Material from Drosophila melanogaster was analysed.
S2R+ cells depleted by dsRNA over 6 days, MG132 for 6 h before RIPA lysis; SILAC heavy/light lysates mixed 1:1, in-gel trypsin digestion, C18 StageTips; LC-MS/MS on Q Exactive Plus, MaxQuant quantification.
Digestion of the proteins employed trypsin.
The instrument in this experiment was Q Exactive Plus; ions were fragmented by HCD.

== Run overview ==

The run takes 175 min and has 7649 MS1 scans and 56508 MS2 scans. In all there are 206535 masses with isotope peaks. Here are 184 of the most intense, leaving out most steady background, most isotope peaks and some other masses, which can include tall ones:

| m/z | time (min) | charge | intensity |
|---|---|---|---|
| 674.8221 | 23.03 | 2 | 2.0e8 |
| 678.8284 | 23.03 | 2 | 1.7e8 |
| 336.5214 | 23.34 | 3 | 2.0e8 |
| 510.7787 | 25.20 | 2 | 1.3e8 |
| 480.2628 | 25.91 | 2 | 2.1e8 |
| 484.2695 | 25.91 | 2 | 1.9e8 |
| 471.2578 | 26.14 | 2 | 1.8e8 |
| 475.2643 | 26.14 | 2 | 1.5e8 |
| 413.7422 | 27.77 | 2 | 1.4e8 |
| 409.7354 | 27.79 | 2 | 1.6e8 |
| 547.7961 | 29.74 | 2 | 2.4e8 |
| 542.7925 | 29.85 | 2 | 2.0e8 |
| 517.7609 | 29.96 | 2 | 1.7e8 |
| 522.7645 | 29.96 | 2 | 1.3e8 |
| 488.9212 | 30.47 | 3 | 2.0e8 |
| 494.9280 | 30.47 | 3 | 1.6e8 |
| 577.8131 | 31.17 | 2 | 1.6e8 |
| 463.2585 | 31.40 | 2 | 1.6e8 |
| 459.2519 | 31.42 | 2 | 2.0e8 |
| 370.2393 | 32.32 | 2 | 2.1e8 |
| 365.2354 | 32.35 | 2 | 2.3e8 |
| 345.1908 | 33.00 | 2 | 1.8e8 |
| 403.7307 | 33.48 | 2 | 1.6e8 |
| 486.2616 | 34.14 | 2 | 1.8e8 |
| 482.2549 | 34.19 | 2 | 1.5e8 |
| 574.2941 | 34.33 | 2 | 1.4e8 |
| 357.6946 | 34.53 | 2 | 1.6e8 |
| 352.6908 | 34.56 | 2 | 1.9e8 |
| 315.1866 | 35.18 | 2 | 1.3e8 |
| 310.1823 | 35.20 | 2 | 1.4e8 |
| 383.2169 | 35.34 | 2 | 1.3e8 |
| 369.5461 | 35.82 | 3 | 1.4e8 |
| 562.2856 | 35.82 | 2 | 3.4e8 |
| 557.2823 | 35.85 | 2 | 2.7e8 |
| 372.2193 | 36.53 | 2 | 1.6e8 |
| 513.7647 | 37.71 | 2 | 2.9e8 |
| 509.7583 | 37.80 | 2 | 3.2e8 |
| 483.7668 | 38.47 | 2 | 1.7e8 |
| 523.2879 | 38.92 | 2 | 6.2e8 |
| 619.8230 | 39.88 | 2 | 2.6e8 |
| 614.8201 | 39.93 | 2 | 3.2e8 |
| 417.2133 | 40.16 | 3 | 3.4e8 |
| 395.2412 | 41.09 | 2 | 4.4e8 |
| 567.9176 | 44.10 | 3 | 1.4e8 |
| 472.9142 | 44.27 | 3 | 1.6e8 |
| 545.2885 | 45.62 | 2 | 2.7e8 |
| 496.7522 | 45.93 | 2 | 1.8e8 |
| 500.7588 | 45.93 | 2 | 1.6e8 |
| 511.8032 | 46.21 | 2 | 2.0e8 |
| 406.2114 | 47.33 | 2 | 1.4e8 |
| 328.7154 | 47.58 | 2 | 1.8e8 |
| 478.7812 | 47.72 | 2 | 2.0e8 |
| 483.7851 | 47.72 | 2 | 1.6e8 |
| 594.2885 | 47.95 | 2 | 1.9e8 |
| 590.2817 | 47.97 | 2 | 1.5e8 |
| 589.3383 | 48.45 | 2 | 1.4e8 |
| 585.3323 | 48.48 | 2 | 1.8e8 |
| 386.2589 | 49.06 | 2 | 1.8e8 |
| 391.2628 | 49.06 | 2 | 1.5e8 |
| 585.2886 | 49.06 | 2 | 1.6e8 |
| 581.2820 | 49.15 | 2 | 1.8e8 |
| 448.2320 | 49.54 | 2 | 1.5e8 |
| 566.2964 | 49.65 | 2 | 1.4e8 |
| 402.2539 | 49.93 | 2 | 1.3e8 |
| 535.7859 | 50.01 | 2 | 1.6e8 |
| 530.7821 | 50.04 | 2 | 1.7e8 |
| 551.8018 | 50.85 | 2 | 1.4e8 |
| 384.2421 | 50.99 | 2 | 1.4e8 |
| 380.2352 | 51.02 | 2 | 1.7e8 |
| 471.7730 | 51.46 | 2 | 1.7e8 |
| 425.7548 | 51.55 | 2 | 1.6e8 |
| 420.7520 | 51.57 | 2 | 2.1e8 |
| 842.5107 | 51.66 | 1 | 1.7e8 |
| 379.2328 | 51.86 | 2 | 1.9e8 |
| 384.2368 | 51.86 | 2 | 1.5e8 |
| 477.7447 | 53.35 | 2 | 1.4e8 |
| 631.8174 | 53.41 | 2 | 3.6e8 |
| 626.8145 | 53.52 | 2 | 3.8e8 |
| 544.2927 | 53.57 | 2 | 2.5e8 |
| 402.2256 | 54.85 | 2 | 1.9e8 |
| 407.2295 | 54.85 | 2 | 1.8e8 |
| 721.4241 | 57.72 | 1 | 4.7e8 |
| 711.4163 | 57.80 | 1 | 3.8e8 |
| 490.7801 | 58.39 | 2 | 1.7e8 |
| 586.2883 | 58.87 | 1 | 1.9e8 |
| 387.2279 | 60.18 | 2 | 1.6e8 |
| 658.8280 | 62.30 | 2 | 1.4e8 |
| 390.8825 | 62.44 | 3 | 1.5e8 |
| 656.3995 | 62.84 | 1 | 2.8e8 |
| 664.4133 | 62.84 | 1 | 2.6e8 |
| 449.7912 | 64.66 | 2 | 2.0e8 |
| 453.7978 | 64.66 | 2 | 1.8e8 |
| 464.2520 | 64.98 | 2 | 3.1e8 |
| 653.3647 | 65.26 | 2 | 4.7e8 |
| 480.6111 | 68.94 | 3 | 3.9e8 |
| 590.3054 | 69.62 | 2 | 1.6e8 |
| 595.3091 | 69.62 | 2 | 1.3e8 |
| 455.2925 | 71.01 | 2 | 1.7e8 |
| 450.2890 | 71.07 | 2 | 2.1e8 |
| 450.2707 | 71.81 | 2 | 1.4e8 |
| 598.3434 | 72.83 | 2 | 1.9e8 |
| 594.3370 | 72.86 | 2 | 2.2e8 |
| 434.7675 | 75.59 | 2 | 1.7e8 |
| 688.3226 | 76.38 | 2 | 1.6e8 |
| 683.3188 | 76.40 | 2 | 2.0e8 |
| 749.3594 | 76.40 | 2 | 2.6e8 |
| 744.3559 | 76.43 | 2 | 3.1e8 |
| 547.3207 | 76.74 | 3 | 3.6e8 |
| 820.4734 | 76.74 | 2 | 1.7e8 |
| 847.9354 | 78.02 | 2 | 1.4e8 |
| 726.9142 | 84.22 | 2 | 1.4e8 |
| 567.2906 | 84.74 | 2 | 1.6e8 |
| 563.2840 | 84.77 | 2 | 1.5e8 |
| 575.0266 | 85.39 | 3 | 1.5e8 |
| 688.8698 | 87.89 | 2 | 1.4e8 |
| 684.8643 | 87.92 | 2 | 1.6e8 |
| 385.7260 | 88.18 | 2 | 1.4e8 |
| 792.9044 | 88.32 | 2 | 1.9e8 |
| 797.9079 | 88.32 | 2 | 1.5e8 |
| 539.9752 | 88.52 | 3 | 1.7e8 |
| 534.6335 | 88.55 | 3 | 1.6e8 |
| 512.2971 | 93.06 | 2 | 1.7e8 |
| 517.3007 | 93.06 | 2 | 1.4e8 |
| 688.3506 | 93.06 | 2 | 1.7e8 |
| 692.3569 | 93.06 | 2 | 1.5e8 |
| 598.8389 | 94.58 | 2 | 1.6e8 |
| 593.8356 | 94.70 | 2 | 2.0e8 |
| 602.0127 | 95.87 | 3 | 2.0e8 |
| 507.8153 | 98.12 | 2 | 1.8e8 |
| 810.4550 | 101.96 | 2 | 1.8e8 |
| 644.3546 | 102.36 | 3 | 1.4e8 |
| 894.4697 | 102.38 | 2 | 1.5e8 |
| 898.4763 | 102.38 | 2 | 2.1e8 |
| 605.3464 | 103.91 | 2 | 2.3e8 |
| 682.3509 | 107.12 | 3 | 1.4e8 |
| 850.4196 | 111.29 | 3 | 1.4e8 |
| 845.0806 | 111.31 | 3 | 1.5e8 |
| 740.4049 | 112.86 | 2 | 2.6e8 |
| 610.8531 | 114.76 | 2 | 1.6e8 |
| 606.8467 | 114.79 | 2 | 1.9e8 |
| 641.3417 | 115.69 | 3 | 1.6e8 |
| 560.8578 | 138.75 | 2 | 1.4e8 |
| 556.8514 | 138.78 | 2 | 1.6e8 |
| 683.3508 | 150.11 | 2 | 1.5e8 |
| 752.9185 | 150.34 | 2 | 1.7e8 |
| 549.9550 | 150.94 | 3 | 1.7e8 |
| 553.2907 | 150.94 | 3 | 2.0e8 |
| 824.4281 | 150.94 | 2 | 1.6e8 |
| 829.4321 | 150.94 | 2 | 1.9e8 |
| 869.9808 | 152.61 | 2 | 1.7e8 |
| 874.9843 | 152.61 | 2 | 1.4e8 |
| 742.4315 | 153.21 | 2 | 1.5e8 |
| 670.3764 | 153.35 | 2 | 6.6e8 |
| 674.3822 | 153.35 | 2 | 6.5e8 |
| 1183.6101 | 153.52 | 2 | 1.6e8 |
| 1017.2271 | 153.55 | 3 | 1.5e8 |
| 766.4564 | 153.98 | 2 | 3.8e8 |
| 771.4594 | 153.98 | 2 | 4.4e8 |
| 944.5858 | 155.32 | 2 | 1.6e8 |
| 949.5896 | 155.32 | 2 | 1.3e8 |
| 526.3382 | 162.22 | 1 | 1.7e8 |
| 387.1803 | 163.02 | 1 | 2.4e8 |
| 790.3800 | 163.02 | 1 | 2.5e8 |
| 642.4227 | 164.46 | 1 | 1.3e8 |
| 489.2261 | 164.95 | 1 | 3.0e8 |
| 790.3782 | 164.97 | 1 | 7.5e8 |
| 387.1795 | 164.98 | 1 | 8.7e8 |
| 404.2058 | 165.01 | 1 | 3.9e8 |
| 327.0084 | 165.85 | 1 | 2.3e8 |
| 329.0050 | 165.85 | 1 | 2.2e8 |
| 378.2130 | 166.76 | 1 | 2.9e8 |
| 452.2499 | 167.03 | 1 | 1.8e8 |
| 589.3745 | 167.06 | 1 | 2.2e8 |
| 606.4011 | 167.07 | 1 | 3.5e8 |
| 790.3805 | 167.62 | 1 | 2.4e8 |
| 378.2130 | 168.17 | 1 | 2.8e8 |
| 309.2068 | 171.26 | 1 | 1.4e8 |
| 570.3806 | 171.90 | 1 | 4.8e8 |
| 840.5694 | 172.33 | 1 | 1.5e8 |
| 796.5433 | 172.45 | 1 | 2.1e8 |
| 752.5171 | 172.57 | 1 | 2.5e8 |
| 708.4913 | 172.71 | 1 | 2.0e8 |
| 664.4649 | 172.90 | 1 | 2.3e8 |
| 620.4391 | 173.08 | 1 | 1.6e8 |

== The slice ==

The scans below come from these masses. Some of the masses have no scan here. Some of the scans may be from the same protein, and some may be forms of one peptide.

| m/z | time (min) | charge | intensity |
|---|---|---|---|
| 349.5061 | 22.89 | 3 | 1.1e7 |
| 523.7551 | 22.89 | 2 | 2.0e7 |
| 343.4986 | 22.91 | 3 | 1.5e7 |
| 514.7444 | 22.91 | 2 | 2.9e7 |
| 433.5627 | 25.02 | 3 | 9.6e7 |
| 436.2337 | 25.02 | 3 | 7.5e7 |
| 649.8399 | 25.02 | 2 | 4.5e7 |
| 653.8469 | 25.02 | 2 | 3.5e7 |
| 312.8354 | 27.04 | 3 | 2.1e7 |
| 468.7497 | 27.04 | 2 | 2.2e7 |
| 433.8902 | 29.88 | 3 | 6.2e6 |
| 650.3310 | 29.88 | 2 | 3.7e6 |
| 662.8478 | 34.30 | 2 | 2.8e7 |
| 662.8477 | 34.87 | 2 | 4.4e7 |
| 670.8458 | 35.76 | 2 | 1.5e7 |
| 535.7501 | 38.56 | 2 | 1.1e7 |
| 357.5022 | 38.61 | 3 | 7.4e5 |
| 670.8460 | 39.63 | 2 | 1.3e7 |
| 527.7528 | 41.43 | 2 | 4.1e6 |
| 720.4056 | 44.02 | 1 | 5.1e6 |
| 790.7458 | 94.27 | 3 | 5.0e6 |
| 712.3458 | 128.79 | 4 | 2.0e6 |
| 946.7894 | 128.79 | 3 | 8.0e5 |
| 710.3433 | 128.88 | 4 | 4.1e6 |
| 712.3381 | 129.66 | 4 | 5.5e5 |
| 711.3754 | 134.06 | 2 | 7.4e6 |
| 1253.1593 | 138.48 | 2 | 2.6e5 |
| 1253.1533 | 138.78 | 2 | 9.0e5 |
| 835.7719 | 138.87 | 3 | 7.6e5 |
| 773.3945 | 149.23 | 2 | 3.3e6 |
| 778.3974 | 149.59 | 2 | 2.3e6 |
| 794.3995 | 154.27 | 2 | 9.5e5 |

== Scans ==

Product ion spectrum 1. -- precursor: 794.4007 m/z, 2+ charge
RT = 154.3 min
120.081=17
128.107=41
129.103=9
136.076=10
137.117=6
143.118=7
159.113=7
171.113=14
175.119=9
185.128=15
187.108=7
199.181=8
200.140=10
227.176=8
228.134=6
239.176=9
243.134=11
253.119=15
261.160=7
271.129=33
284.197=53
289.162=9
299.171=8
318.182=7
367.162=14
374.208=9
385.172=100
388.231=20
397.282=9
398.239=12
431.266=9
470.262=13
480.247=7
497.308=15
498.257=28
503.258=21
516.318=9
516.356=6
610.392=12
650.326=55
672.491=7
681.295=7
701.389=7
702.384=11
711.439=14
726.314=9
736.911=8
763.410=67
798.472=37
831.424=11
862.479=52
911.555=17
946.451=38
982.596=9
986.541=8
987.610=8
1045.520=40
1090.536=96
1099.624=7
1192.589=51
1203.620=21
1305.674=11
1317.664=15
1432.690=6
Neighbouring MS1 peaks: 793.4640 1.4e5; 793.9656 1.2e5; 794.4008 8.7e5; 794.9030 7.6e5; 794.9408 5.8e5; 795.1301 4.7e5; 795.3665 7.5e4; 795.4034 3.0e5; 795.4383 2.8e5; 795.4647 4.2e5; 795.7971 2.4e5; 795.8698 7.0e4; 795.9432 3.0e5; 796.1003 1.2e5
Rank 1: (ac)-LDNLC(nem)VIFDVNR, 80%
From: transketolase (Tkt, Q9VHN7), if the peptide is right
Labelled peaks: F immonium 120.081; a1 128.107; y1 175.119; internal NL-CO 200.140; internal NL 228.134; a2 243.134; b2-H2O 253.119; internal IF 261.160; b2 271.129; y2 289.162; b3-H2O 367.162; b3 385.172; y3 388.231; a4 470.262; b4-H2O 480.247; b4 498.257; y4 503.258; y5 650.326; b5 726.314; y6 763.410; y7 862.479; y8 1090.536; y9 1203.620; y10 1317.664; y11 1432.690

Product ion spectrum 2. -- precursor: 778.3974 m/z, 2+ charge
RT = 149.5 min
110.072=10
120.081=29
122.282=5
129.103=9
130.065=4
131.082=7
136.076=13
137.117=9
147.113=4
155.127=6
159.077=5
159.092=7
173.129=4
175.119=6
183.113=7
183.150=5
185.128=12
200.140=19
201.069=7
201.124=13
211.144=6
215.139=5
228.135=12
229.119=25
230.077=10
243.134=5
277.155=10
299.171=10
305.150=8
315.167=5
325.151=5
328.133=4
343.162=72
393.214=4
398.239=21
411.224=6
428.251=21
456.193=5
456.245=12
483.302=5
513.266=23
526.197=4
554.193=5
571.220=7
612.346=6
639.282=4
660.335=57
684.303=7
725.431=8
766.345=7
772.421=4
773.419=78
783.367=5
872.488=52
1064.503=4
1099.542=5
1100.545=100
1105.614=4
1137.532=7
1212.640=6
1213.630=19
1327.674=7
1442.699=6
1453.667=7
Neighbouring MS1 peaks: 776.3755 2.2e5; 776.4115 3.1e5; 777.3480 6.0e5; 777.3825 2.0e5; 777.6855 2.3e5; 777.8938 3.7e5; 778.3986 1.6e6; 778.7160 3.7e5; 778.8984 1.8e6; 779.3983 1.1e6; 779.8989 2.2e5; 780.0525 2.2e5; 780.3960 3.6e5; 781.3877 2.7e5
Rank 1: LDNLC(nem)VIFDVNR(+10), 99%
From: transketolase (Tkt, Q9VHN7)
Labelled peaks: F immonium 120.081; y1 185.128; internal NL-CO 200.140; a2 201.124; internal NL 228.135; b2 229.119; internal DN 230.077; y2 299.171; a3 315.167; b3-H2O 325.151; internal C(nem)V 328.133; b3 343.162; y3 398.239; a4 428.251; internal NLC(nem) 456.193; b4 456.245; y4 513.266; internal DNLC(nem) 571.220; y5 660.335; b5 684.303; b6-NH3 766.345; y6 773.419; b6 783.367; y7 872.488; y8 1100.545; y9 1213.630; y10 1327.674; y11 1442.699

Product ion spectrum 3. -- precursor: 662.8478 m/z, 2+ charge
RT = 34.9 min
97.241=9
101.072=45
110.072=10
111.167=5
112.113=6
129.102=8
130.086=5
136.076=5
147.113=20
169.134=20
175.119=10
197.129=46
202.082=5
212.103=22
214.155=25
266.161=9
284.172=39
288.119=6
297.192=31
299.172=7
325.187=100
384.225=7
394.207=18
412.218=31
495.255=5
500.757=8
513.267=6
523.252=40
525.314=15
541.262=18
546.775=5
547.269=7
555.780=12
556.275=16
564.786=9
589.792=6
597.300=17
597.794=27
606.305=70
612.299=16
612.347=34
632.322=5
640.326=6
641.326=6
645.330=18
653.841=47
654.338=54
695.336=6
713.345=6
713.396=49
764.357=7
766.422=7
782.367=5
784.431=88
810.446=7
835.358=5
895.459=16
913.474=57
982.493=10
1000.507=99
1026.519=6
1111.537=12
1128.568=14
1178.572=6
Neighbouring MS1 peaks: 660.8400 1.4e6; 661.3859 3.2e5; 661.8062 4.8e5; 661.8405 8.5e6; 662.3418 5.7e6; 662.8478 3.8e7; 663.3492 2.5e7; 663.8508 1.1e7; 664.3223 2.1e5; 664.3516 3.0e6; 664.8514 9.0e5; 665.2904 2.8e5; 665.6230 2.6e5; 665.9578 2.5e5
Rank 1: (+26)-LGQSEATSLQHK, 75%
From: transketolase (Tkt, Q9VHN7), if the peptide is right
Labelled peaks: Q immonium 101.072; H immonium 110.072; a1 112.113; y1-H2O 129.102; y1-NH3 130.086; y1 147.113; a2 169.134; b2 197.129; y2-H2O 266.161; y2 284.172; internal SEA 288.119; a3 297.192; b3 325.187; a4 384.225; b4-H2O 394.207; b4 412.218; y9(2+) 500.757; a5 513.267; b5-H2O 523.252; y4 525.314; b5 541.262; y10-H2O(2+) 555.780; y10-NH3(2+) 556.275; y10(2+) 564.786; b11(2+) 589.792; b6 612.299; y5 612.347; precursor-H2O(2+) 653.841; precursor-NH3(2+) 654.338; b7-H2O 695.336; b7 713.345; y6 713.396; y7-H2O 766.422; b8-H2O 782.367; y7 784.431; b9-H2O 895.459; y9-H2O 982.493; y9 1000.507; y10-NH3 1111.537; y10 1128.568; b11 1178.572

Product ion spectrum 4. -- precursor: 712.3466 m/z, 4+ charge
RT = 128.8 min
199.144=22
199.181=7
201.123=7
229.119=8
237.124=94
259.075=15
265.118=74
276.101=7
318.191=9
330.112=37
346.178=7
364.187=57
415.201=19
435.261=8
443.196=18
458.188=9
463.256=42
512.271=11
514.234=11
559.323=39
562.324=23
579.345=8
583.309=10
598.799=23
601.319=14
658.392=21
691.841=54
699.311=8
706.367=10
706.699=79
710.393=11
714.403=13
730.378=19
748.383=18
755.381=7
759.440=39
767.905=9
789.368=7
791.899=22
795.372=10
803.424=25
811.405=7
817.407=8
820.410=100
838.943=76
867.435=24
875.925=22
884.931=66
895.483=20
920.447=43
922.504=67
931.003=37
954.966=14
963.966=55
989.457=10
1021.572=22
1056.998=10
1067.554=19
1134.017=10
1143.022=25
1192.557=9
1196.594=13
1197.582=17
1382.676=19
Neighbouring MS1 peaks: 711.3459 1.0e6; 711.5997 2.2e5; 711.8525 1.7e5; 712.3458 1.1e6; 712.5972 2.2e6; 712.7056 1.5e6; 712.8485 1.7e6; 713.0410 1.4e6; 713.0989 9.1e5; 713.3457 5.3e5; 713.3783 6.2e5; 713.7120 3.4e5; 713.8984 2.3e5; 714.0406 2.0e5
Rank 1: TYVVVGDGESAEGSIWESLHFAGHYK(+8), 99%
From: transketolase (Tkt, Q9VHN7)
Labelled peaks: internal VV 199.144; internal SI 201.123; a2 237.124; b2 265.118; y2 318.191; b3-H2O 346.178; b3 364.187; a4 435.261; b4 463.256; y4 512.271; b5 562.324; y5 583.309; y10(2+) 598.799; y11(2+) 691.841; y6 730.378; y12(2+) 748.383; y13(2+) 791.899; y22(3+) 795.372; y14-H2O(2+) 811.405; y14(2+) 820.410; y7 867.435; y15-H2O(2+) 875.925; y15(2+) 884.931; y17-H2O(2+) 954.966; y17(2+) 963.966; b10-H2O 989.457; y19(2+) 1056.998; y9 1067.554; y21-H2O(2+) 1134.017; y21(2+) 1143.022; y22(2+) 1192.557; y10 1196.594; y11 1382.676

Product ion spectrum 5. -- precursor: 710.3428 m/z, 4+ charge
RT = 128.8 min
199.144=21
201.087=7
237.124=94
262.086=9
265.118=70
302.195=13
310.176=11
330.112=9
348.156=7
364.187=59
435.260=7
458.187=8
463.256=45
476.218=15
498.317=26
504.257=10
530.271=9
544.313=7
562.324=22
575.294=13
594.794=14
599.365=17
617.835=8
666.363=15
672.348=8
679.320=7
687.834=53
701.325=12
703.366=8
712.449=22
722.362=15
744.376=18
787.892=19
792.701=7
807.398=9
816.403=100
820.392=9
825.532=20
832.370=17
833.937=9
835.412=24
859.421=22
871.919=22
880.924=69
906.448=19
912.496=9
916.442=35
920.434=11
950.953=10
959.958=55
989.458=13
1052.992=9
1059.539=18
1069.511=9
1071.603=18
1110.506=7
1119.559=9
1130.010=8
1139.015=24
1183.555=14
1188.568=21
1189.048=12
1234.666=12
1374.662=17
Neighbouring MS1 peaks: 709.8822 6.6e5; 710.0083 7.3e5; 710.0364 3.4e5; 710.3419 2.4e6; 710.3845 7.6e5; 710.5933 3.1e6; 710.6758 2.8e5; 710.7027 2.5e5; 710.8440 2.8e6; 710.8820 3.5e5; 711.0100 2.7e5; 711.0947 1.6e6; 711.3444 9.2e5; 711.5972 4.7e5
Against scan 4, this peptide measures about 8.02 Da lighter. The peaks in common include that scan's b2, b3, b4 and b5. Shifted by that mass: scan 4's y2 to 310.176, y4 to 504.257, y5 to 575.294, y6 to 722.362, y7 to 859.421.
Rank 1: TYVVVGDGESAEGSIWESLHFAGHYK, 99%
From: transketolase (Tkt, Q9VHN7)
Labelled peaks: internal VV 199.144; internal AE 201.087; a2 237.124; b2 265.118; y2 310.176; b3 364.187; a4 435.260; b4 463.256; y4 504.257; y9(2+) 530.271; b5-H2O 544.313; b5 562.324; y5 575.294; y10(2+) 594.794; y11-NH3(2+) 679.320; y11(2+) 687.834; y6 722.362; y12(2+) 744.376; y13(2+) 787.892; y22(3+) 792.701; y14-H2O(2+) 807.398; y14(2+) 816.403; y7 859.421; y15-H2O(2+) 871.919; y15(2+) 880.924; y16(2+) 916.442; b9 920.434; y17-H2O(2+) 950.953; y17(2+) 959.958; b10-H2O 989.458; y19(2+) 1052.992; y9 1059.539; y20(2+) 1110.506; y21-H2O(2+) 1130.010; y21(2+) 1139.015; y11 1374.662

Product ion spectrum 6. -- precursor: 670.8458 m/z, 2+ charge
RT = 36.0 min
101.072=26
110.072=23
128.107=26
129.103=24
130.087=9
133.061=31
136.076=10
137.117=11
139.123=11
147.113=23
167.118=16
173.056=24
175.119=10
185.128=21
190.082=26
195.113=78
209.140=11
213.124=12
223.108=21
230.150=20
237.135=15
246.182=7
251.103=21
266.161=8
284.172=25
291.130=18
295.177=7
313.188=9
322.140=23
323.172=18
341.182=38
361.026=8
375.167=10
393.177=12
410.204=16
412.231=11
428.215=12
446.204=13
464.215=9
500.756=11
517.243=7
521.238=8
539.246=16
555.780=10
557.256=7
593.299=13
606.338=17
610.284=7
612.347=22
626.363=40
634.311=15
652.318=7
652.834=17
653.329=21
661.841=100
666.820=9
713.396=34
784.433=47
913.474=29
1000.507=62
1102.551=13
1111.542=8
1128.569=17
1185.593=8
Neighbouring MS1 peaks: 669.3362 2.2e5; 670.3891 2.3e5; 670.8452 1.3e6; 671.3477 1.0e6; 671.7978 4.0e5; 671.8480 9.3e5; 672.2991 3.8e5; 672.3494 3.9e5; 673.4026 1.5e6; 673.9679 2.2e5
Rank 1: (ac)-LGQSEATSLQHK, 85%
From: transketolase (Tkt, Q9VHN7)
Labelled peaks: Q immonium 101.072; H immonium 110.072; a1 128.107; y1-H2O 129.103; y1-NH3 130.087; y1 147.113; a2 185.128; b2-H2O 195.113; b2 213.124; y2-H2O 266.161; y2 284.172; a3 313.188; b3-H2O 323.172; b3 341.182; b4-H2O 410.204; y3 412.231; b4 428.215; y9(2+) 500.756; b5-H2O 539.246; y10-H2O(2+) 555.780; b5 557.256; y11(2+) 593.299; b6-H2O 610.284; y5 612.347; precursor-H2O(2+) 661.841; y6 713.396; y7 784.433; y8 913.474; y9 1000.507; y10-NH3 1111.542; y10 1128.569; y11 1185.593

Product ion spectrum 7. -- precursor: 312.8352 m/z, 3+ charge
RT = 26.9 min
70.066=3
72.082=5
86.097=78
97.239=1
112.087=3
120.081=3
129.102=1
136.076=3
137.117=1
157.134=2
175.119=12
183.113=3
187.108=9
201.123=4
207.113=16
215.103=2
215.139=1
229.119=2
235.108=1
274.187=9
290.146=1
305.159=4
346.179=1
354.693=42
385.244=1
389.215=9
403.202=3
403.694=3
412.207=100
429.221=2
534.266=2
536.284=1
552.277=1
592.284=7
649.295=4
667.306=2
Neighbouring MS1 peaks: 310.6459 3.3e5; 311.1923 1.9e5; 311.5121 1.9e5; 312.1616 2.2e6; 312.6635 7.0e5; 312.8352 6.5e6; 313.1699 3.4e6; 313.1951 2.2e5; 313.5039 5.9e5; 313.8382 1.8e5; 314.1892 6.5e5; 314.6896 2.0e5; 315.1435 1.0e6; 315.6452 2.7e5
Rank 1: LDVYRDR, 90%
From: transketolase (Tkt, Q9VHN7)
Labelled peaks: V immonium 72.082; L/I immonium 86.097; R-NH3 immonium 112.087; Y immonium 136.076; y1 175.119; internal DV-CO 187.108; a2 201.123; internal DV 215.103; b2 229.119; y2 290.146; y4(2+) 305.159; y5-NH3(2+) 346.179; y5(2+) 354.693; y6-H2O(2+) 403.202; y6-NH3(2+) 403.694; y6(2+) 412.207; y3-NH3 429.221; internal DVYR 534.266; y4-NH3 592.284

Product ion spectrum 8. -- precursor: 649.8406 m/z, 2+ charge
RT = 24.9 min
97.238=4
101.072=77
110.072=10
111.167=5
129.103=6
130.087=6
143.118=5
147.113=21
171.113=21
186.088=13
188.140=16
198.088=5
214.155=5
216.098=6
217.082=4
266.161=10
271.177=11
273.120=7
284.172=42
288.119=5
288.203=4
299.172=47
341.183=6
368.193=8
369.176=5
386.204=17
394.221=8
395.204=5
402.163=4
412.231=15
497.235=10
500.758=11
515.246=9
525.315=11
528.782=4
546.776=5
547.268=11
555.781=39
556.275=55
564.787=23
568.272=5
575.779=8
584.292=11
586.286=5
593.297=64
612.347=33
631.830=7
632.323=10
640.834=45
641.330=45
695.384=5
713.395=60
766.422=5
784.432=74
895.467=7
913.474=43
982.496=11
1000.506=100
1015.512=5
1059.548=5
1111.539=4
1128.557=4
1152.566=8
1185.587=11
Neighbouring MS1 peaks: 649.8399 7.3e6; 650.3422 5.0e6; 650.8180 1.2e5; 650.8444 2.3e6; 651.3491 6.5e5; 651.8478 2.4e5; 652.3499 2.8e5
Against scan 6, the neutral mass is about 42.01 Da lighter. Recurring here: scan 6's y6, y7, y8, y9, y9(2+), y10, y11 and y11(2+). Shifted by that mass: that scan's b2 to 171.113, b3 to 299.172, b4 to 386.204, b5 to 515.246.
Rank 1: LGQSEATSLQHK, 99%
From: transketolase (Tkt, Q9VHN7)
Labelled peaks: Q immonium 101.072; H immonium 110.072; y1-H2O 129.103; y1-NH3 130.087; a2 143.118; y1 147.113; b2 171.113; internal GQ 186.088; internal QS-H2O 198.088; internal QS 216.098; internal SE 217.082; y2-H2O 266.161; a3 271.177; internal GQS 273.120; y2 284.172; internal SEA 288.119; b3 299.172; b4-H2O 368.193; b4-NH3 369.176; b4 386.204; y3-H2O 394.221; y3-NH3 395.204; internal GQSE 402.163; y3 412.231; b5-H2O 497.235; y9(2+) 500.758; b5 515.246; y4 525.315; y10-H2O(2+) 555.781; y10-NH3(2+) 556.275; y10(2+) 564.787; b6-H2O 568.272; y11-H2O(2+) 584.292; b6 586.286; y11(2+) 593.297; y5 612.347; precursor-H2O(2+) 640.834; precursor-NH3(2+) 641.330; y6-H2O 695.384; y6 713.395; y7-H2O 766.422; y7 784.432; y8-H2O 895.467; y8 913.474; y9-H2O 982.496; y9 1000.506; b10 1015.512; y10-NH3 1111.539; y10 1128.557; b11 1152.566; y11 1185.587

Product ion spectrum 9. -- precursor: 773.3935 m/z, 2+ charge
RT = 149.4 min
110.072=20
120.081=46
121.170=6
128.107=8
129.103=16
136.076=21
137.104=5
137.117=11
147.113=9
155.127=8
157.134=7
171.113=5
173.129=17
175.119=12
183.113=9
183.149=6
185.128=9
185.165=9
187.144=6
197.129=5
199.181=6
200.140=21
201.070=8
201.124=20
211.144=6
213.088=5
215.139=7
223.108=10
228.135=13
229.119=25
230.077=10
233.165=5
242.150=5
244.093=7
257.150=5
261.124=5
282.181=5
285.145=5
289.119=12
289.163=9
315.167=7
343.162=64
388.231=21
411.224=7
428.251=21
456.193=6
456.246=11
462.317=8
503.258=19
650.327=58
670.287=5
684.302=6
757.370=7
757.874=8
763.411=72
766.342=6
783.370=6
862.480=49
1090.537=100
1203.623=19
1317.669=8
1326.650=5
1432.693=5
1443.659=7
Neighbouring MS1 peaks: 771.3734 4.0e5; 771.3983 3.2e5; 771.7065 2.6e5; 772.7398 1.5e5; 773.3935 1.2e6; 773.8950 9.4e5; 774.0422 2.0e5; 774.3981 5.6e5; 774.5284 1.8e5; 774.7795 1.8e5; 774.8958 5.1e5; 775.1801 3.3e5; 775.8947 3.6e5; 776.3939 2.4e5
Relative to scan 2, the neutral mass is about 10.01 Da lighter. Shared peaks include scan 2's b2, b3, b4, b5 and b6. Shifted by that mass: that scan's y1 to 175.119, y2 to 289.163, y3 to 388.231, y4 to 503.258, y5 to 650.327.
Rank 1: LDNLC(nem)VIFDVNR, 99%
From: transketolase (Tkt, Q9VHN7)
Labelled peaks: F immonium 120.081; y1 175.119; internal NL-CO 200.140; a2 201.124; internal NL 228.135; b2 229.119; internal DN 230.077; y2 289.163; a3 315.167; b3 343.162; y3 388.231; a4 428.251; internal NLC(nem) 456.193; b4 456.246; y4 503.258; y5 650.327; b5 684.302; y6 763.411; b6-NH3 766.342; b6 783.370; y7 862.480; y8 1090.537; y9 1203.623; y10 1317.669; y11 1432.693

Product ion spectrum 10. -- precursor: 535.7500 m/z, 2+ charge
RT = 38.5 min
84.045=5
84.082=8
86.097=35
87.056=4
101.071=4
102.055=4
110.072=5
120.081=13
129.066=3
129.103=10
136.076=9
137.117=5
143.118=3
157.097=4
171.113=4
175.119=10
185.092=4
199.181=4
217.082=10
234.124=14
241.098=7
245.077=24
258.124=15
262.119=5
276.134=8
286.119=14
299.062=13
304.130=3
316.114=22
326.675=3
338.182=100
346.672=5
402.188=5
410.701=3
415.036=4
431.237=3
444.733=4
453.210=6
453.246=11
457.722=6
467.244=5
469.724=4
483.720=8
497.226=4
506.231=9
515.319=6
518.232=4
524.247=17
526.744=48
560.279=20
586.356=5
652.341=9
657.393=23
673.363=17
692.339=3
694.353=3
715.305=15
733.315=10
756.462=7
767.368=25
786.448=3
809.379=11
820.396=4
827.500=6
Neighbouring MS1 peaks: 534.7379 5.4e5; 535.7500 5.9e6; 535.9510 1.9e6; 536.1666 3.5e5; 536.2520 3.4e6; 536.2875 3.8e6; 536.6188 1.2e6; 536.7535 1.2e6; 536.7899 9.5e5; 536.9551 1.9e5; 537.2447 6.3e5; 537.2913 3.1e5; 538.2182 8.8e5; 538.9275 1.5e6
Rank 1: (ac)-NFDKADYR, 90%
From: transketolase (Tkt, Q9VHN7)
Labelled peaks: K-NH3 immonium 84.082; N immonium 87.056; F immonium 120.081; a1 129.066; Y immonium 136.076; y1 175.119; a2 276.134; b2-H2O 286.119; b2 304.130; y5(2+) 326.675; y2 338.182; y3 453.210; y7(2+) 457.722; y4 524.247; precursor-H2O(2+) 526.744; y5 652.341; b6-H2O 715.305; b6 733.315; y6 767.368

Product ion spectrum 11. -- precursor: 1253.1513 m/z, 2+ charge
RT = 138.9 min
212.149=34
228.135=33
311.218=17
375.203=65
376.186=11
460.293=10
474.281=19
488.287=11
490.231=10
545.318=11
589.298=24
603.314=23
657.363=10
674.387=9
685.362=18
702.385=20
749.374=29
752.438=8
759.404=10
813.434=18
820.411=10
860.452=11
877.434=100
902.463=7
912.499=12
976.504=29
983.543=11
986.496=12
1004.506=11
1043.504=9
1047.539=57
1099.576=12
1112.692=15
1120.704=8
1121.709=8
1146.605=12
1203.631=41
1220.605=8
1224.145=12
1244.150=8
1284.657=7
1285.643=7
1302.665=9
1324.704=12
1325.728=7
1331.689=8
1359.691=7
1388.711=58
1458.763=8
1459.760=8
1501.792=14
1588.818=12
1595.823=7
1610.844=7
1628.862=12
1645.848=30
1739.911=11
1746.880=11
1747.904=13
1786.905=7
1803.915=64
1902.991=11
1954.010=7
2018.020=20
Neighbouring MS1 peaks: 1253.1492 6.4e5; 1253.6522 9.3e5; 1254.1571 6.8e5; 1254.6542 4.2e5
Rank 1: LNFIDVGTGSLGQGVAVGAGM(ox)AYVGK(+8), 99%
From: transketolase (Tkt, Q9VHN7)
Labelled peaks: y2 212.149; b2 228.135; y3 311.218; b3 375.203; internal FID 376.186; a4 460.293; y4 474.281; b4 488.287; internal NFID 490.231; y5 545.318; b5 603.314; a6 674.387; b6-NH3 685.362; b6 702.385; y7 749.374; b7 759.404; y9-CH4SO 813.434; y8 820.411; b8 860.452; y9 877.434; y20(2+) 902.463; y10-CH4SO 912.499; y10 976.504; y11-CH4SO 983.543; b10-H2O 986.496; b10 1004.506; y11 1047.539; b11-H2O 1099.576; y12 1146.605; y13 1203.631; precursor-H2O(2+) 1244.150; b13-H2O 1284.657; b13-NH3 1285.643; b13 1302.665; y15-CH4SO 1324.704; y14 1331.689; b14 1359.691; y15 1388.711; b15 1458.763; b15 M+1 1459.760; y16 1501.792; y17 1588.818; b17-H2O 1610.844; b17 1628.862; y18 1645.848; b19-NH3 1739.911; y19 1746.880; y20-NH3 1786.905; y20 1803.915; y21 1902.991; y22-CH4SO 1954.010; y22 2018.020

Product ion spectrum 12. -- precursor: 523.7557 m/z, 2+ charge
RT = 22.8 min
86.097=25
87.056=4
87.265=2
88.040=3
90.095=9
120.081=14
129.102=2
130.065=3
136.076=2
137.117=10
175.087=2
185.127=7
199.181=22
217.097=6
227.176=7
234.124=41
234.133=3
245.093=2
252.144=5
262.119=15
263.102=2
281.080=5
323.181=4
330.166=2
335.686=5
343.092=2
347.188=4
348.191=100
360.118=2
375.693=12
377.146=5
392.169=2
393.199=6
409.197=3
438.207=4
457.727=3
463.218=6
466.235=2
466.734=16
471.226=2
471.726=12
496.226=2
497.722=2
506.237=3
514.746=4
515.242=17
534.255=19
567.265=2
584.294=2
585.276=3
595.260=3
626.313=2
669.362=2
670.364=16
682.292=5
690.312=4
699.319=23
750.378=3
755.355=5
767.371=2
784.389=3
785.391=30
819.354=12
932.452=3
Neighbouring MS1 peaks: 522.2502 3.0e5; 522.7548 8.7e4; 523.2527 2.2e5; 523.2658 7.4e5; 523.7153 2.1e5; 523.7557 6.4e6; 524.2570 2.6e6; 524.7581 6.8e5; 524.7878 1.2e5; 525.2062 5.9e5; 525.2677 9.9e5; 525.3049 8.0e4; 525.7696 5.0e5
Rank 1: NFDK(+8)ADYR(+10), 99%
From: transketolase (Tkt, Q9VHN7)
Labelled peaks: a1 87.056; D immonium 88.040; F immonium 120.081; Y immonium 136.076; y1 185.127; a2 234.124; b2-NH3 245.093; internal DK(+8) 252.144; b2 262.119; internal FD 263.102; internal DK(+8)A 323.181; y5(2+) 335.686; y2 348.191; b3-NH3 360.118; b3 377.146; y6(2+) 393.199; internal DK(+8)AD 438.207; y7-H2O(2+) 457.727; y3 463.218; y7(2+) 466.734; b4-NH3 496.226; precursor-H2O(2+) 514.746; precursor-NH3(2+) 515.242; y4 534.255; b5-NH3 567.265; b5 584.294; y5 670.364; b6-NH3 682.292; b6 699.319; y6 785.391; y7 932.452

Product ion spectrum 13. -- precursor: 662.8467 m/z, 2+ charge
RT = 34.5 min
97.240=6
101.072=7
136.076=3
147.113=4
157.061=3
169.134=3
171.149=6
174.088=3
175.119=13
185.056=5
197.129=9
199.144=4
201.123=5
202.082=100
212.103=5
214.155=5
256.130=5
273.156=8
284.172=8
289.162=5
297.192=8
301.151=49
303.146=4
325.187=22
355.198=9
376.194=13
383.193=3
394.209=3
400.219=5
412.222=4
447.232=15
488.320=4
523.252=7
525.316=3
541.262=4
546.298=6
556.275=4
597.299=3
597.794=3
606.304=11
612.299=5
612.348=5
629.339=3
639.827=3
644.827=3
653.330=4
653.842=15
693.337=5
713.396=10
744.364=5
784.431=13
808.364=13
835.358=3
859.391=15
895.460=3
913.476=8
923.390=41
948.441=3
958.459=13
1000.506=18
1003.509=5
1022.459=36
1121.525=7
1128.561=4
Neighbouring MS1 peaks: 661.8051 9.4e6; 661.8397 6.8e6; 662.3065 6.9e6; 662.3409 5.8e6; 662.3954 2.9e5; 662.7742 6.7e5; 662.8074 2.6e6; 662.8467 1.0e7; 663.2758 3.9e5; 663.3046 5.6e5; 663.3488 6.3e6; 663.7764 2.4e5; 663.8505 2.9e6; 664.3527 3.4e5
Relative to scan 8, this peptide measures about 26.01 Da heavier. Shared peaks include that scan's y1, y2, y4, y5, y6, y7, y9 and y10. Shifted by that mass: scan 8's b2 to 197.129, b3 to 325.187, b4 to 412.222, b5 to 541.262, b6 to 612.299.
Rank 1: (+26)-LGQSEATSLQHK, 80%
From: transketolase (Tkt, Q9VHN7), if the peptide is right
Labelled peaks: Q immonium 101.072; y1 147.113; a2 169.134; b2 197.129; y2 284.172; a3 297.192; b3 325.187; b4-H2O 394.209; b4 412.222; b5-H2O 523.252; y4 525.316; b5 541.262; y10-NH3(2+) 556.275; b6 612.299; y5 612.348; precursor-H2O(2+) 653.842; y6 713.396; y7 784.431; b9-H2O 895.460; y9 1000.506; y10 1128.561

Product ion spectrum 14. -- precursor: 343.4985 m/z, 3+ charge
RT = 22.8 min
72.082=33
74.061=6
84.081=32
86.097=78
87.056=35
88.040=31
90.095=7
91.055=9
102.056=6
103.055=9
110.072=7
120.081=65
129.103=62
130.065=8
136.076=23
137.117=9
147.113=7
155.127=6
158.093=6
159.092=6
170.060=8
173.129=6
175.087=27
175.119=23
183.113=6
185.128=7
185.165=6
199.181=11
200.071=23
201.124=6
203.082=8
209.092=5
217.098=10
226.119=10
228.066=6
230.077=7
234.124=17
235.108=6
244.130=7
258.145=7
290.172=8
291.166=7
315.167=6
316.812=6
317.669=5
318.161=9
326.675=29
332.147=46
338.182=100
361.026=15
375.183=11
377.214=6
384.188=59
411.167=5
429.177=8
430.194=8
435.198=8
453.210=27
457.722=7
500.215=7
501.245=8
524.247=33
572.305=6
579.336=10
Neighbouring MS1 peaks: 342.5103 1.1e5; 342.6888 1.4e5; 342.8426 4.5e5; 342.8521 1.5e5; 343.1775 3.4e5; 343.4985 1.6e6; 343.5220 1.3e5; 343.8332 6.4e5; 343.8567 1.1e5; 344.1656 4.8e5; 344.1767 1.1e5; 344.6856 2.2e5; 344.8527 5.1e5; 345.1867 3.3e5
Compared with scan 10, this peptide measures about 42.01 Da lighter. Shared peaks include that scan's y1, y2, y3, y4, y5(2+) and y7(2+).
Rank 1: NFDKADYR, 99%
From: transketolase (Tkt, Q9VHN7)
Labelled peaks: K-NH3 immonium 84.081; a1 87.056; D immonium 88.040; F immonium 120.081; Y immonium 136.076; y1-NH3 158.093; y1 175.119; a2 234.124; internal DK 244.130; internal DKA 315.167; y5-H2O(2+) 317.669; y5-NH3(2+) 318.161; y5(2+) 326.675; y2 338.182; y6-H2O(2+) 375.183; y6(2+) 384.188; internal DKAD 430.194; y3-H2O 435.198; y3 453.210; y7(2+) 457.722; y4 524.247

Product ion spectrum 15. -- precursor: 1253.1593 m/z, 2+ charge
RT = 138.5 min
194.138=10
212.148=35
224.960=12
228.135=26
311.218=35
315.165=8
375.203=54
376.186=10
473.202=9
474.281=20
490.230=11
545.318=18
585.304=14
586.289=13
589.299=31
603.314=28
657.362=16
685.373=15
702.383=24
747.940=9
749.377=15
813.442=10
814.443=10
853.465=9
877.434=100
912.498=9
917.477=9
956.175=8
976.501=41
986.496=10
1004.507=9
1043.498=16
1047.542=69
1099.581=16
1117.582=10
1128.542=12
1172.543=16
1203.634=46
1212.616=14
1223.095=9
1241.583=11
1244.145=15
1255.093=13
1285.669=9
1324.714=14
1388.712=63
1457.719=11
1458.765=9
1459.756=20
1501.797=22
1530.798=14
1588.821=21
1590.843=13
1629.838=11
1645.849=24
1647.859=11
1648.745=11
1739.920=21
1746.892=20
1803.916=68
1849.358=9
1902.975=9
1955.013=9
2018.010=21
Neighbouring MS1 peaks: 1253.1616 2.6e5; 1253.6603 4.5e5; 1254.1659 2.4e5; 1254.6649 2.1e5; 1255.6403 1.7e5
Same precursor as scan 11 and at about the same time. The peaks in common include scan 11's y15, y16, y17, y18, y19, y20, y21 and y22.
Rank 1: LNFIDVGTGSLGQGVAVGAGM(ox)AYVGK(+8), 90%
From: transketolase (Tkt, Q9VHN7)
Labelled peaks: y2-H2O 194.138; y2 212.148; b2 228.135; y3 311.218; internal VGTG 315.165; b3 375.203; internal FID 376.186; y4 474.281; internal NFID 490.230; y5 545.318; b5-H2O 585.304; b5-NH3 586.289; b5 603.314; y7-CH4SO 685.373; b6 702.383; y7 749.377; y9 877.434; y10-CH4SO 912.498; b9 917.477; y10 976.501; b10-H2O 986.496; b10 1004.507; y11 1047.542; b11-H2O 1099.581; b11 1117.582; y13 1203.634; precursor-H2O(2+) 1244.145; y15-CH4SO 1324.714; y15 1388.712; b15 1458.765; y16 1501.797; y17 1588.821; y18 1645.849; y20-CH4SO 1739.920; y19 1746.892; y20 1803.916; y21 1902.975; y22 2018.010

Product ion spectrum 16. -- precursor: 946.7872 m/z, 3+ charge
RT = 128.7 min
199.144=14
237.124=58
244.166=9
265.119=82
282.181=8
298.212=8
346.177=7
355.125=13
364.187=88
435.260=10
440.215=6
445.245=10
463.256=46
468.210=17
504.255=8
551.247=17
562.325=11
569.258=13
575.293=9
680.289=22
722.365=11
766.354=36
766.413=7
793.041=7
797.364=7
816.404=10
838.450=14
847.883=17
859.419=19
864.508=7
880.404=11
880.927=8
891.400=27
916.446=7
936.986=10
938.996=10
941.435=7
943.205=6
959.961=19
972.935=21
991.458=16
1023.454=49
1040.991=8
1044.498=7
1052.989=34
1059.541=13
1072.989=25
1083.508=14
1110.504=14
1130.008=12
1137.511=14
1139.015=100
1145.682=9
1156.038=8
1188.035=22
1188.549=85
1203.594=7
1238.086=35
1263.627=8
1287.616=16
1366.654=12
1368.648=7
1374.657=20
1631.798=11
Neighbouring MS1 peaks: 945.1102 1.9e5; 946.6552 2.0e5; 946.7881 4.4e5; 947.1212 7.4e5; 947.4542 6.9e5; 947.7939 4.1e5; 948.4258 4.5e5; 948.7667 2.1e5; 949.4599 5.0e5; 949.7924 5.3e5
The same neutral mass as scan 5, in a different charge state and at about the same time. The peaks in common include scan 5's y11, y14(2+), y15(2+), y16(2+), y17(2+), y19(2+), y20(2+) and y21(2+).
Rank 1: TYVVVGDGESAEGSIWESLHFAGHYK, 99%
From: transketolase (Tkt, Q9VHN7)
Labelled peaks: internal VV 199.144; a2 237.124; b2 265.119; internal VVV 298.212; b3-H2O 346.177; b3 364.187; a4 435.260; b4-H2O 445.245; b4 463.256; y4 504.255; b5 562.325; y5 575.293; y6 722.365; y14(2+) 816.404; y7 859.419; y15(2+) 880.927; y16(2+) 916.446; y17(2+) 959.961; y19(2+) 1052.989; y9 1059.541; y20(2+) 1110.504; y21-H2O(2+) 1130.008; y21(2+) 1139.015; y22(2+) 1188.549; y23(2+) 1238.086; y24(2+) 1287.616; y11 1374.657; y14 1631.798

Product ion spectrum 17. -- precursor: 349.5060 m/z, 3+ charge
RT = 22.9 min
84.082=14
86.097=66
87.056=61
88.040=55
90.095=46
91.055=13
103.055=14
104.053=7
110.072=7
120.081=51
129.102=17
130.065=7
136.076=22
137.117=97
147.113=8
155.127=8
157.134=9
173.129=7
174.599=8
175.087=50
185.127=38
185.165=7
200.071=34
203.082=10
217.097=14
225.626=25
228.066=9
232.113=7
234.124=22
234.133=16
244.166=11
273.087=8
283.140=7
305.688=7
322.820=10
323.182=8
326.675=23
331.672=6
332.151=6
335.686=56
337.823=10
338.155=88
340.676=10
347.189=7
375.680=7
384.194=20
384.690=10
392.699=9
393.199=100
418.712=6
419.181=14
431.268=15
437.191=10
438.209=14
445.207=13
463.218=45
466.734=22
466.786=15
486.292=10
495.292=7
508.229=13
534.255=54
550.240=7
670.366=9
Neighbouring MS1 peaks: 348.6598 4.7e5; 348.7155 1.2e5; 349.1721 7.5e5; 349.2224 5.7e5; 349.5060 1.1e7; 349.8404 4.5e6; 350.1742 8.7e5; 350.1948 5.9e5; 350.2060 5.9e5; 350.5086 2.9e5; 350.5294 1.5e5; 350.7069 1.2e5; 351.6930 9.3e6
The same neutral mass as scan 12, in a different charge state and at about the same time. Recurring here: scan 12's y1, y3, y4, y5, y5(2+), y6(2+) and y7(2+).
Rank 1: NFDK(+8)ADYR(+10), 99%
From: transketolase (Tkt, Q9VHN7)
Labelled peaks: a1 87.056; D immonium 88.040; F immonium 120.081; Y immonium 136.076; y2(2+) 174.599; y1 185.127; y3(2+) 232.113; a2 234.124; internal DK(+8)A 323.182; y5(2+) 335.686; y6-H2O(2+) 384.194; y6-NH3(2+) 384.690; y6(2+) 393.199; internal DK(+8)AD 438.209; y3-H2O 445.207; y3 463.218; y7(2+) 466.734; y4 534.255; y5 670.366

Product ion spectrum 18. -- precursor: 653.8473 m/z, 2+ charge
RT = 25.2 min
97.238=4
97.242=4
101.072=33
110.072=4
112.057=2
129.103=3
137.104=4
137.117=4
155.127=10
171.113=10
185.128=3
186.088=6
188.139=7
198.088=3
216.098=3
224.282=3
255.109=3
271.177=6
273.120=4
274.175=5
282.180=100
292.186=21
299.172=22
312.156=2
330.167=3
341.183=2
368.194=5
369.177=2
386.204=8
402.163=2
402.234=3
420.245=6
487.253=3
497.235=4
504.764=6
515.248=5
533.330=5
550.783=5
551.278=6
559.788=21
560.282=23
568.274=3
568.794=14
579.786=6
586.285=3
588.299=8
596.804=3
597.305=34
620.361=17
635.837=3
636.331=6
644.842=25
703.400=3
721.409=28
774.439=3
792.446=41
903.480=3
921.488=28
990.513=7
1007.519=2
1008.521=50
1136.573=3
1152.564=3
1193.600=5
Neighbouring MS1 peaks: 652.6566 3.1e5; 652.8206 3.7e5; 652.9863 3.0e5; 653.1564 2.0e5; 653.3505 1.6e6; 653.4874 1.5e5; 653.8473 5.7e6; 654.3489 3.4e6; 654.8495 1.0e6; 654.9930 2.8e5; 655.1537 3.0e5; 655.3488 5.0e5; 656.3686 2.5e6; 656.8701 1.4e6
Compared with scan 8, this peptide measures about 8.01 Da heavier. Shared peaks include scan 8's b2, b3, b4, b5, b6 and b11. Moved by the same mass: scan 8's y1 to 155.127, y2 to 292.186, y3 to 420.245, y4 to 533.330, y5 to 620.361.
Rank 1: LGQSEATSLQHK(+8), 99%
From: transketolase (Tkt, Q9VHN7)
Labelled peaks: Q immonium 101.072; H immonium 110.072; y1-H2O 137.117; y1 155.127; b2 171.113; internal GQ 186.088; internal QS-H2O 198.088; internal QS 216.098; internal GQS-H2O 255.109; a3 271.177; internal GQS 273.120; y2-H2O 274.175; y2 292.186; b3 299.172; b4-H2O 368.194; b4-NH3 369.177; b4 386.204; internal GQSE 402.163; y3-H2O 402.234; y3 420.245; a5 487.253; b5-H2O 497.235; y9(2+) 504.764; b5 515.248; y4 533.330; y10-H2O(2+) 559.788; y10-NH3(2+) 560.282; b6-H2O 568.274; y10(2+) 568.794; b6 586.285; y11-H2O(2+) 588.299; y11(2+) 597.305; y5 620.361; precursor-H2O(2+) 644.842; y6-H2O 703.400; y6 721.409; y7-H2O 774.439; y7 792.446; y8-H2O 903.480; y8 921.488; y9-H2O 990.513; y9 1008.521; y10 1136.573; b11 1152.564; y11 1193.600

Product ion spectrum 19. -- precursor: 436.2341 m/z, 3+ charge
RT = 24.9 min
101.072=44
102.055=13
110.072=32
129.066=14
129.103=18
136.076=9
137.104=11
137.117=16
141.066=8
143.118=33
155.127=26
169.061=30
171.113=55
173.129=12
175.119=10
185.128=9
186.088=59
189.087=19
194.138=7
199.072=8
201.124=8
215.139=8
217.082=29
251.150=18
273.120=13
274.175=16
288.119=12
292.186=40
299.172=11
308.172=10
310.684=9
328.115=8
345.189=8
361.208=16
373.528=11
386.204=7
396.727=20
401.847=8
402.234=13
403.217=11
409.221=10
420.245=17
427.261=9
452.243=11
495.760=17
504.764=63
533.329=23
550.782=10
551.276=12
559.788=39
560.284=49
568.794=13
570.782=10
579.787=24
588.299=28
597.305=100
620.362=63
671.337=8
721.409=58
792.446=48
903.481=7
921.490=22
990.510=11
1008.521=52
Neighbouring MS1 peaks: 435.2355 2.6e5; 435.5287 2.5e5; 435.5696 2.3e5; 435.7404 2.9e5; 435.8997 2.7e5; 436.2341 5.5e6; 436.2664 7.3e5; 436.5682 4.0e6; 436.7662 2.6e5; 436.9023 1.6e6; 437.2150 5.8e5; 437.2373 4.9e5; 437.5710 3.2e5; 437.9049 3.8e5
Same neutral mass as scan 18, in a different charge state and at about the same time. Recurring here: scan 18's y5, y6, y7, y8, y9, y9(2+), y10(2+) and y11(2+).
Rank 1: LGQSEATSLQHK(+8), 99%
From: transketolase (Tkt, Q9VHN7)
Labelled peaks: Q immonium 101.072; E immonium 102.055; H immonium 110.072; y1-H2O 137.117; a2 143.118; y1 155.127; b2 171.113; internal SL-CO 173.129; internal GQ 186.088; internal TS 189.087; internal SE-H2O 199.072; internal SL 201.124; internal SE 217.082; internal GQS 273.120; y2-H2O 274.175; internal SEA 288.119; y2 292.186; b3 299.172; y5(2+) 310.684; y6(2+) 361.208; b4 386.204; y7(2+) 396.727; y3-H2O 402.234; y3-NH3 403.217; y3 420.245; y8-H2O(2+) 452.243; y9-H2O(2+) 495.760; y9(2+) 504.764; y4 533.329; y10-H2O(2+) 559.788; y10-NH3(2+) 560.284; y10(2+) 568.794; y11-H2O(2+) 588.299; y11(2+) 597.305; y5 620.362; y6 721.409; y7 792.446; y8-H2O 903.481; y8 921.490; y9-H2O 990.510; y9 1008.521

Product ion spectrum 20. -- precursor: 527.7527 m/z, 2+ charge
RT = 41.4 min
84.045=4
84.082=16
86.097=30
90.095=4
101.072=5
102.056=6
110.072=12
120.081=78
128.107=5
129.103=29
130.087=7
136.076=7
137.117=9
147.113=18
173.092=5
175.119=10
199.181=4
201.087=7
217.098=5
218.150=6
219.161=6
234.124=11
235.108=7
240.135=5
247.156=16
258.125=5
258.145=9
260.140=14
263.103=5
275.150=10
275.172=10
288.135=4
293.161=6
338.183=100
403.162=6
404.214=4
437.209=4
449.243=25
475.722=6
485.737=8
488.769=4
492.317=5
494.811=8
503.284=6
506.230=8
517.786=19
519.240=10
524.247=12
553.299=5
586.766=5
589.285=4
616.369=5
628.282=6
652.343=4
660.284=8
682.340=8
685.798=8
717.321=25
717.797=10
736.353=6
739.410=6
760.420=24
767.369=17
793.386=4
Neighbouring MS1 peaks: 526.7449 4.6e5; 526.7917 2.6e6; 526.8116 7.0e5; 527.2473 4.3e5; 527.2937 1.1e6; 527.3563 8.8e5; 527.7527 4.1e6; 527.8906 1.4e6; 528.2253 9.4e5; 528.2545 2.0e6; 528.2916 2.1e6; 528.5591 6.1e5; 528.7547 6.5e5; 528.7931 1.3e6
Against scan 14, this peptide measures about 26.02 Da heavier. Shared peaks include that scan's y1, y2 and y4.
Rank 1: (+26)-NFDKADYR, 85%
From: transketolase (Tkt, Q9VHN7)
Labelled peaks: K-NH3 immonium 84.082; F immonium 120.081; Y immonium 136.076; y1 175.119; a2 260.140; b2 288.135; y2 338.183; b3 403.162; precursor-NH3(2+) 519.240; y4 524.247; y5 652.343; b6 717.321; y6 767.369

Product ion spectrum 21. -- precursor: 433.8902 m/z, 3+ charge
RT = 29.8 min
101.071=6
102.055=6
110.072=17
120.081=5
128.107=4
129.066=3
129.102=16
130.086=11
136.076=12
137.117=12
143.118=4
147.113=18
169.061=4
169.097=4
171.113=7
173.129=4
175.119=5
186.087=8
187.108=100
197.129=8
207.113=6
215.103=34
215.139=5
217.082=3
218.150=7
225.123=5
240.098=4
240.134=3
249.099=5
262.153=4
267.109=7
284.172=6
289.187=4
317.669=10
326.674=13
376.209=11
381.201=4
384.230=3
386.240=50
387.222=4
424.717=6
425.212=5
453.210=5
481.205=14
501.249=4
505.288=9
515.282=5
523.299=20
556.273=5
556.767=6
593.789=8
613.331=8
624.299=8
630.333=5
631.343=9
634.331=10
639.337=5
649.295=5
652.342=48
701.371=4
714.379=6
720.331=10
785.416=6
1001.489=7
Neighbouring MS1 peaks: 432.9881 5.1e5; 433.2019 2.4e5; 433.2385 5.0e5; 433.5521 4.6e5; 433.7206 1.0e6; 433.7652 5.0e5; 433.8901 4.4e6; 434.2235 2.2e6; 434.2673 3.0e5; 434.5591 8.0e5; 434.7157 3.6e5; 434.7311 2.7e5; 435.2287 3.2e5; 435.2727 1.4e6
Relative to scan 8, this peptide measures about 0.98 Da heavier. The peaks in common include scan 8's b2, y1 and y2. Moved by the same mass, divided by the ion's charge: scan 8's y5 to 613.331, y6 to 714.379, y7 to 785.416, y9 to 1001.489, y9(2+) to 501.249.
Rank 1: LGQSEATSLQ(deam)HK, 95%
From: transketolase (Tkt, Q9VHN7)
Labelled peaks: Q immonium 101.071; E immonium 102.055; H immonium 110.072; y1-H2O 129.102; y1-NH3 130.086; a2 143.118; y1 147.113; b2 171.113; y3(2+) 207.113; y2 284.172; y9(2+) 501.249; y10-H2O(2+) 556.273; y10-NH3(2+) 556.767; y11(2+) 593.789; y5 613.331; y6 714.379; y7 785.416; y9 1001.489

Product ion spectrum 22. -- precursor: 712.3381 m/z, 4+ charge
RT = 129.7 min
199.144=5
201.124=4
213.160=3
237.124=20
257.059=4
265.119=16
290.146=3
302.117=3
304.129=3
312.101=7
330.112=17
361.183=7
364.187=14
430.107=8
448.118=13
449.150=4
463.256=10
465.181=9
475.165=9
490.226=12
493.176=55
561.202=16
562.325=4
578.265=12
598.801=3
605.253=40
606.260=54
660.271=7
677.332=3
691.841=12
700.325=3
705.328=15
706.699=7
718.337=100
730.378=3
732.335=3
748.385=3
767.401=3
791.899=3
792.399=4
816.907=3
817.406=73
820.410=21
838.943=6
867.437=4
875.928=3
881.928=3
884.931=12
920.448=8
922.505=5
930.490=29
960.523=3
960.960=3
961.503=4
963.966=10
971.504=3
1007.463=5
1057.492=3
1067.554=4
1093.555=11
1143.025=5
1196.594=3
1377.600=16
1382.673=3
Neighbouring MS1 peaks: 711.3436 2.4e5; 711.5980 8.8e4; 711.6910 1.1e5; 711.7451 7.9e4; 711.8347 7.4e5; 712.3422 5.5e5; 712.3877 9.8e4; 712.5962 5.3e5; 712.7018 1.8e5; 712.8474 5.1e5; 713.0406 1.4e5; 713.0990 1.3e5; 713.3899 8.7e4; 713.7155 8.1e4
The same precursor as scan 4. The peaks in common include scan 4's y11, y11(2+), y12(2+), y13(2+), y14(2+), y15(2+), y17(2+) and y21(2+).
Rank 1: TYVVVGDGESAEGSIWESLHFAGHYK(+8), 90%
From: transketolase (Tkt, Q9VHN7)
Labelled peaks: a2 237.124; b2 265.119; b3 364.187; b4 463.256; b5 562.325; y10(2+) 598.801; y11(2+) 691.841; y6 730.378; y12(2+) 748.385; y13(2+) 791.899; y13(2+) M+1 792.399; y14(2+) 820.410; y7 867.437; y15-H2O(2+) 875.928; y15(2+) 884.931; y17(2+) 963.966; b10 1007.463; y9 1067.554; y21(2+) 1143.025; y10 1196.594; y11 1382.673

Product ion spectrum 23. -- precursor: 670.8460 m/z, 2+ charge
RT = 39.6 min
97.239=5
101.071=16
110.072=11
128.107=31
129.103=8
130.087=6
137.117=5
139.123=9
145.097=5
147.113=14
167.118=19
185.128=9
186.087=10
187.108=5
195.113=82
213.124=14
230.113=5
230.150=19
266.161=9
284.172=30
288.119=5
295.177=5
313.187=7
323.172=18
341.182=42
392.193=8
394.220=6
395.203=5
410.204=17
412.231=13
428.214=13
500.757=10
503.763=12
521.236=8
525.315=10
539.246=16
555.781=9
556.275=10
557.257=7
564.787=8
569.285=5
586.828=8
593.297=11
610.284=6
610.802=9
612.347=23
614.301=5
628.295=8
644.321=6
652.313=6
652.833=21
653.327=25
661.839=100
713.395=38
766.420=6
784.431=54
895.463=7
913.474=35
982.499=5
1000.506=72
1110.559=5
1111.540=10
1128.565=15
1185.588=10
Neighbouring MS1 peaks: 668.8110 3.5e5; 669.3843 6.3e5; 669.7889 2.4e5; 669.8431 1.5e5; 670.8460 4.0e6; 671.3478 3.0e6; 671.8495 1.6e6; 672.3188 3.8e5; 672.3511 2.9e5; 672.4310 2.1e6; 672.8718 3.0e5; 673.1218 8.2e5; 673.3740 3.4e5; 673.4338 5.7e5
The same precursor as scan 6, but 4 min later. Shared peaks include scan 6's y6, y7, y8, y9, y9(2+), y10, y11 and y11(2+).
Rank 1: (ac)-LGQSEATSLQHK, 90%
From: transketolase (Tkt, Q9VHN7)
Labelled peaks: Q immonium 101.071; H immonium 110.072; a1 128.107; y1-H2O 129.103; y1-NH3 130.087; y1 147.113; a2 185.128; internal GQ 186.087; b2-H2O 195.113; b2 213.124; y2-H2O 266.161; y2 284.172; internal SEA 288.119; a3 313.187; b3-H2O 323.172; b3 341.182; y3-H2O 394.220; y3-NH3 395.203; b4-H2O 410.204; y3 412.231; b4 428.214; y9(2+) 500.757; y4 525.315; b5-H2O 539.246; y10-H2O(2+) 555.781; y10-NH3(2+) 556.275; b5 557.257; y10(2+) 564.787; y11(2+) 593.297; b6-H2O 610.284; y5 612.347; b6 628.295; precursor-H2O(2+) 661.839; y6 713.395; y7-H2O 766.420; y7 784.431; y8-H2O 895.463; y8 913.474; y9-H2O 982.499; y9 1000.506; y10-H2O 1110.559; y10-NH3 1111.540; y10 1128.565; y11 1185.588

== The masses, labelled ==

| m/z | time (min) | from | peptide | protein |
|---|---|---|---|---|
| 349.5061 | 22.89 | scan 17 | NFDK(+8)ADYR(+10) | Tkt |
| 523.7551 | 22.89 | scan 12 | NFDK(+8)ADYR(+10) | Tkt |
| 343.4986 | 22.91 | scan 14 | NFDKADYR | Tkt |
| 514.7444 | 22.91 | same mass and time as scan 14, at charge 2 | NFDKADYR | Tkt |
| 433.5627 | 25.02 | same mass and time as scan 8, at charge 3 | LGQSEATSLQHK | Tkt |
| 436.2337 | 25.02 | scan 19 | LGQSEATSLQHK(+8) | Tkt |
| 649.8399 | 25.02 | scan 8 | LGQSEATSLQHK | Tkt |
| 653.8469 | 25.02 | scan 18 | LGQSEATSLQHK(+8) | Tkt |
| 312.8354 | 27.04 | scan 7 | LDVYRDR | Tkt |
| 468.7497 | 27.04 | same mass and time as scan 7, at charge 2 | LDVYRDR | Tkt |
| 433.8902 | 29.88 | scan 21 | LGQSEATSLQ(deam)HK | Tkt |
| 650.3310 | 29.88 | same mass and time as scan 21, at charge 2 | LGQSEATSLQ(deam)HK | Tkt |
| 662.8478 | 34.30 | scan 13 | (+26)-LGQSEATSLQHK (uncertain) | Tkt, if the peptide is right |
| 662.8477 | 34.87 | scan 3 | (+26)-LGQSEATSLQHK (uncertain) | Tkt, if the peptide is right |
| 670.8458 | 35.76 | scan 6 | (ac)-LGQSEATSLQHK | Tkt |
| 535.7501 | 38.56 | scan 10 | (ac)-NFDKADYR | Tkt |
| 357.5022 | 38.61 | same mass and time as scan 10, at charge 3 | (ac)-NFDKADYR | Tkt |
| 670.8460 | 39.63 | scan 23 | (ac)-LGQSEATSLQHK | Tkt |
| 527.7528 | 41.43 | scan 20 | (+26)-NFDKADYR | Tkt |
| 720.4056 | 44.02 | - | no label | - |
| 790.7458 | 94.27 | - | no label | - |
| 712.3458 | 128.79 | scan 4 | TYVVVGDGESAEGSIWESLHFAGHYK(+8) | Tkt |
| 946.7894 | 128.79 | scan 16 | TYVVVGDGESAEGSIWESLHFAGHYK | Tkt |
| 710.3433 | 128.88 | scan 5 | TYVVVGDGESAEGSIWESLHFAGHYK | Tkt |
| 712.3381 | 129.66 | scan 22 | TYVVVGDGESAEGSIWESLHFAGHYK(+8) | Tkt |
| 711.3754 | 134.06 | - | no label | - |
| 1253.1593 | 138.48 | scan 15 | LNFIDVGTGSLGQGVAVGAGM(ox)AYVGK(+8) | Tkt |
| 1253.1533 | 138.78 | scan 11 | LNFIDVGTGSLGQGVAVGAGM(ox)AYVGK(+8) | Tkt |
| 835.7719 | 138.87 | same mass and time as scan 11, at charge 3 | LNFIDVGTGSLGQGVAVGAGM(ox)AYVGK(+8) | Tkt |
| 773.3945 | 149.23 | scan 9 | LDNLC(nem)VIFDVNR | Tkt |
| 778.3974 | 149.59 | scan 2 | LDNLC(nem)VIFDVNR(+10) | Tkt |
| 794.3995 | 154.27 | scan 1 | (ac)-LDNLC(nem)VIFDVNR (uncertain) | Tkt, if the peptide is right |

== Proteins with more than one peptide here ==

- Scans 2, 4, 5, 6, 7, 8, 9, 10, 11, 12, 14, 15, 16, 17, 18, 19, 20, 21, 22 and 23: 6 peptides of transketolase (Tkt, Q9VHN7). These scans cover residues 114-204 of its 626 residues. Scans 1, 3 and 13 may belong here too.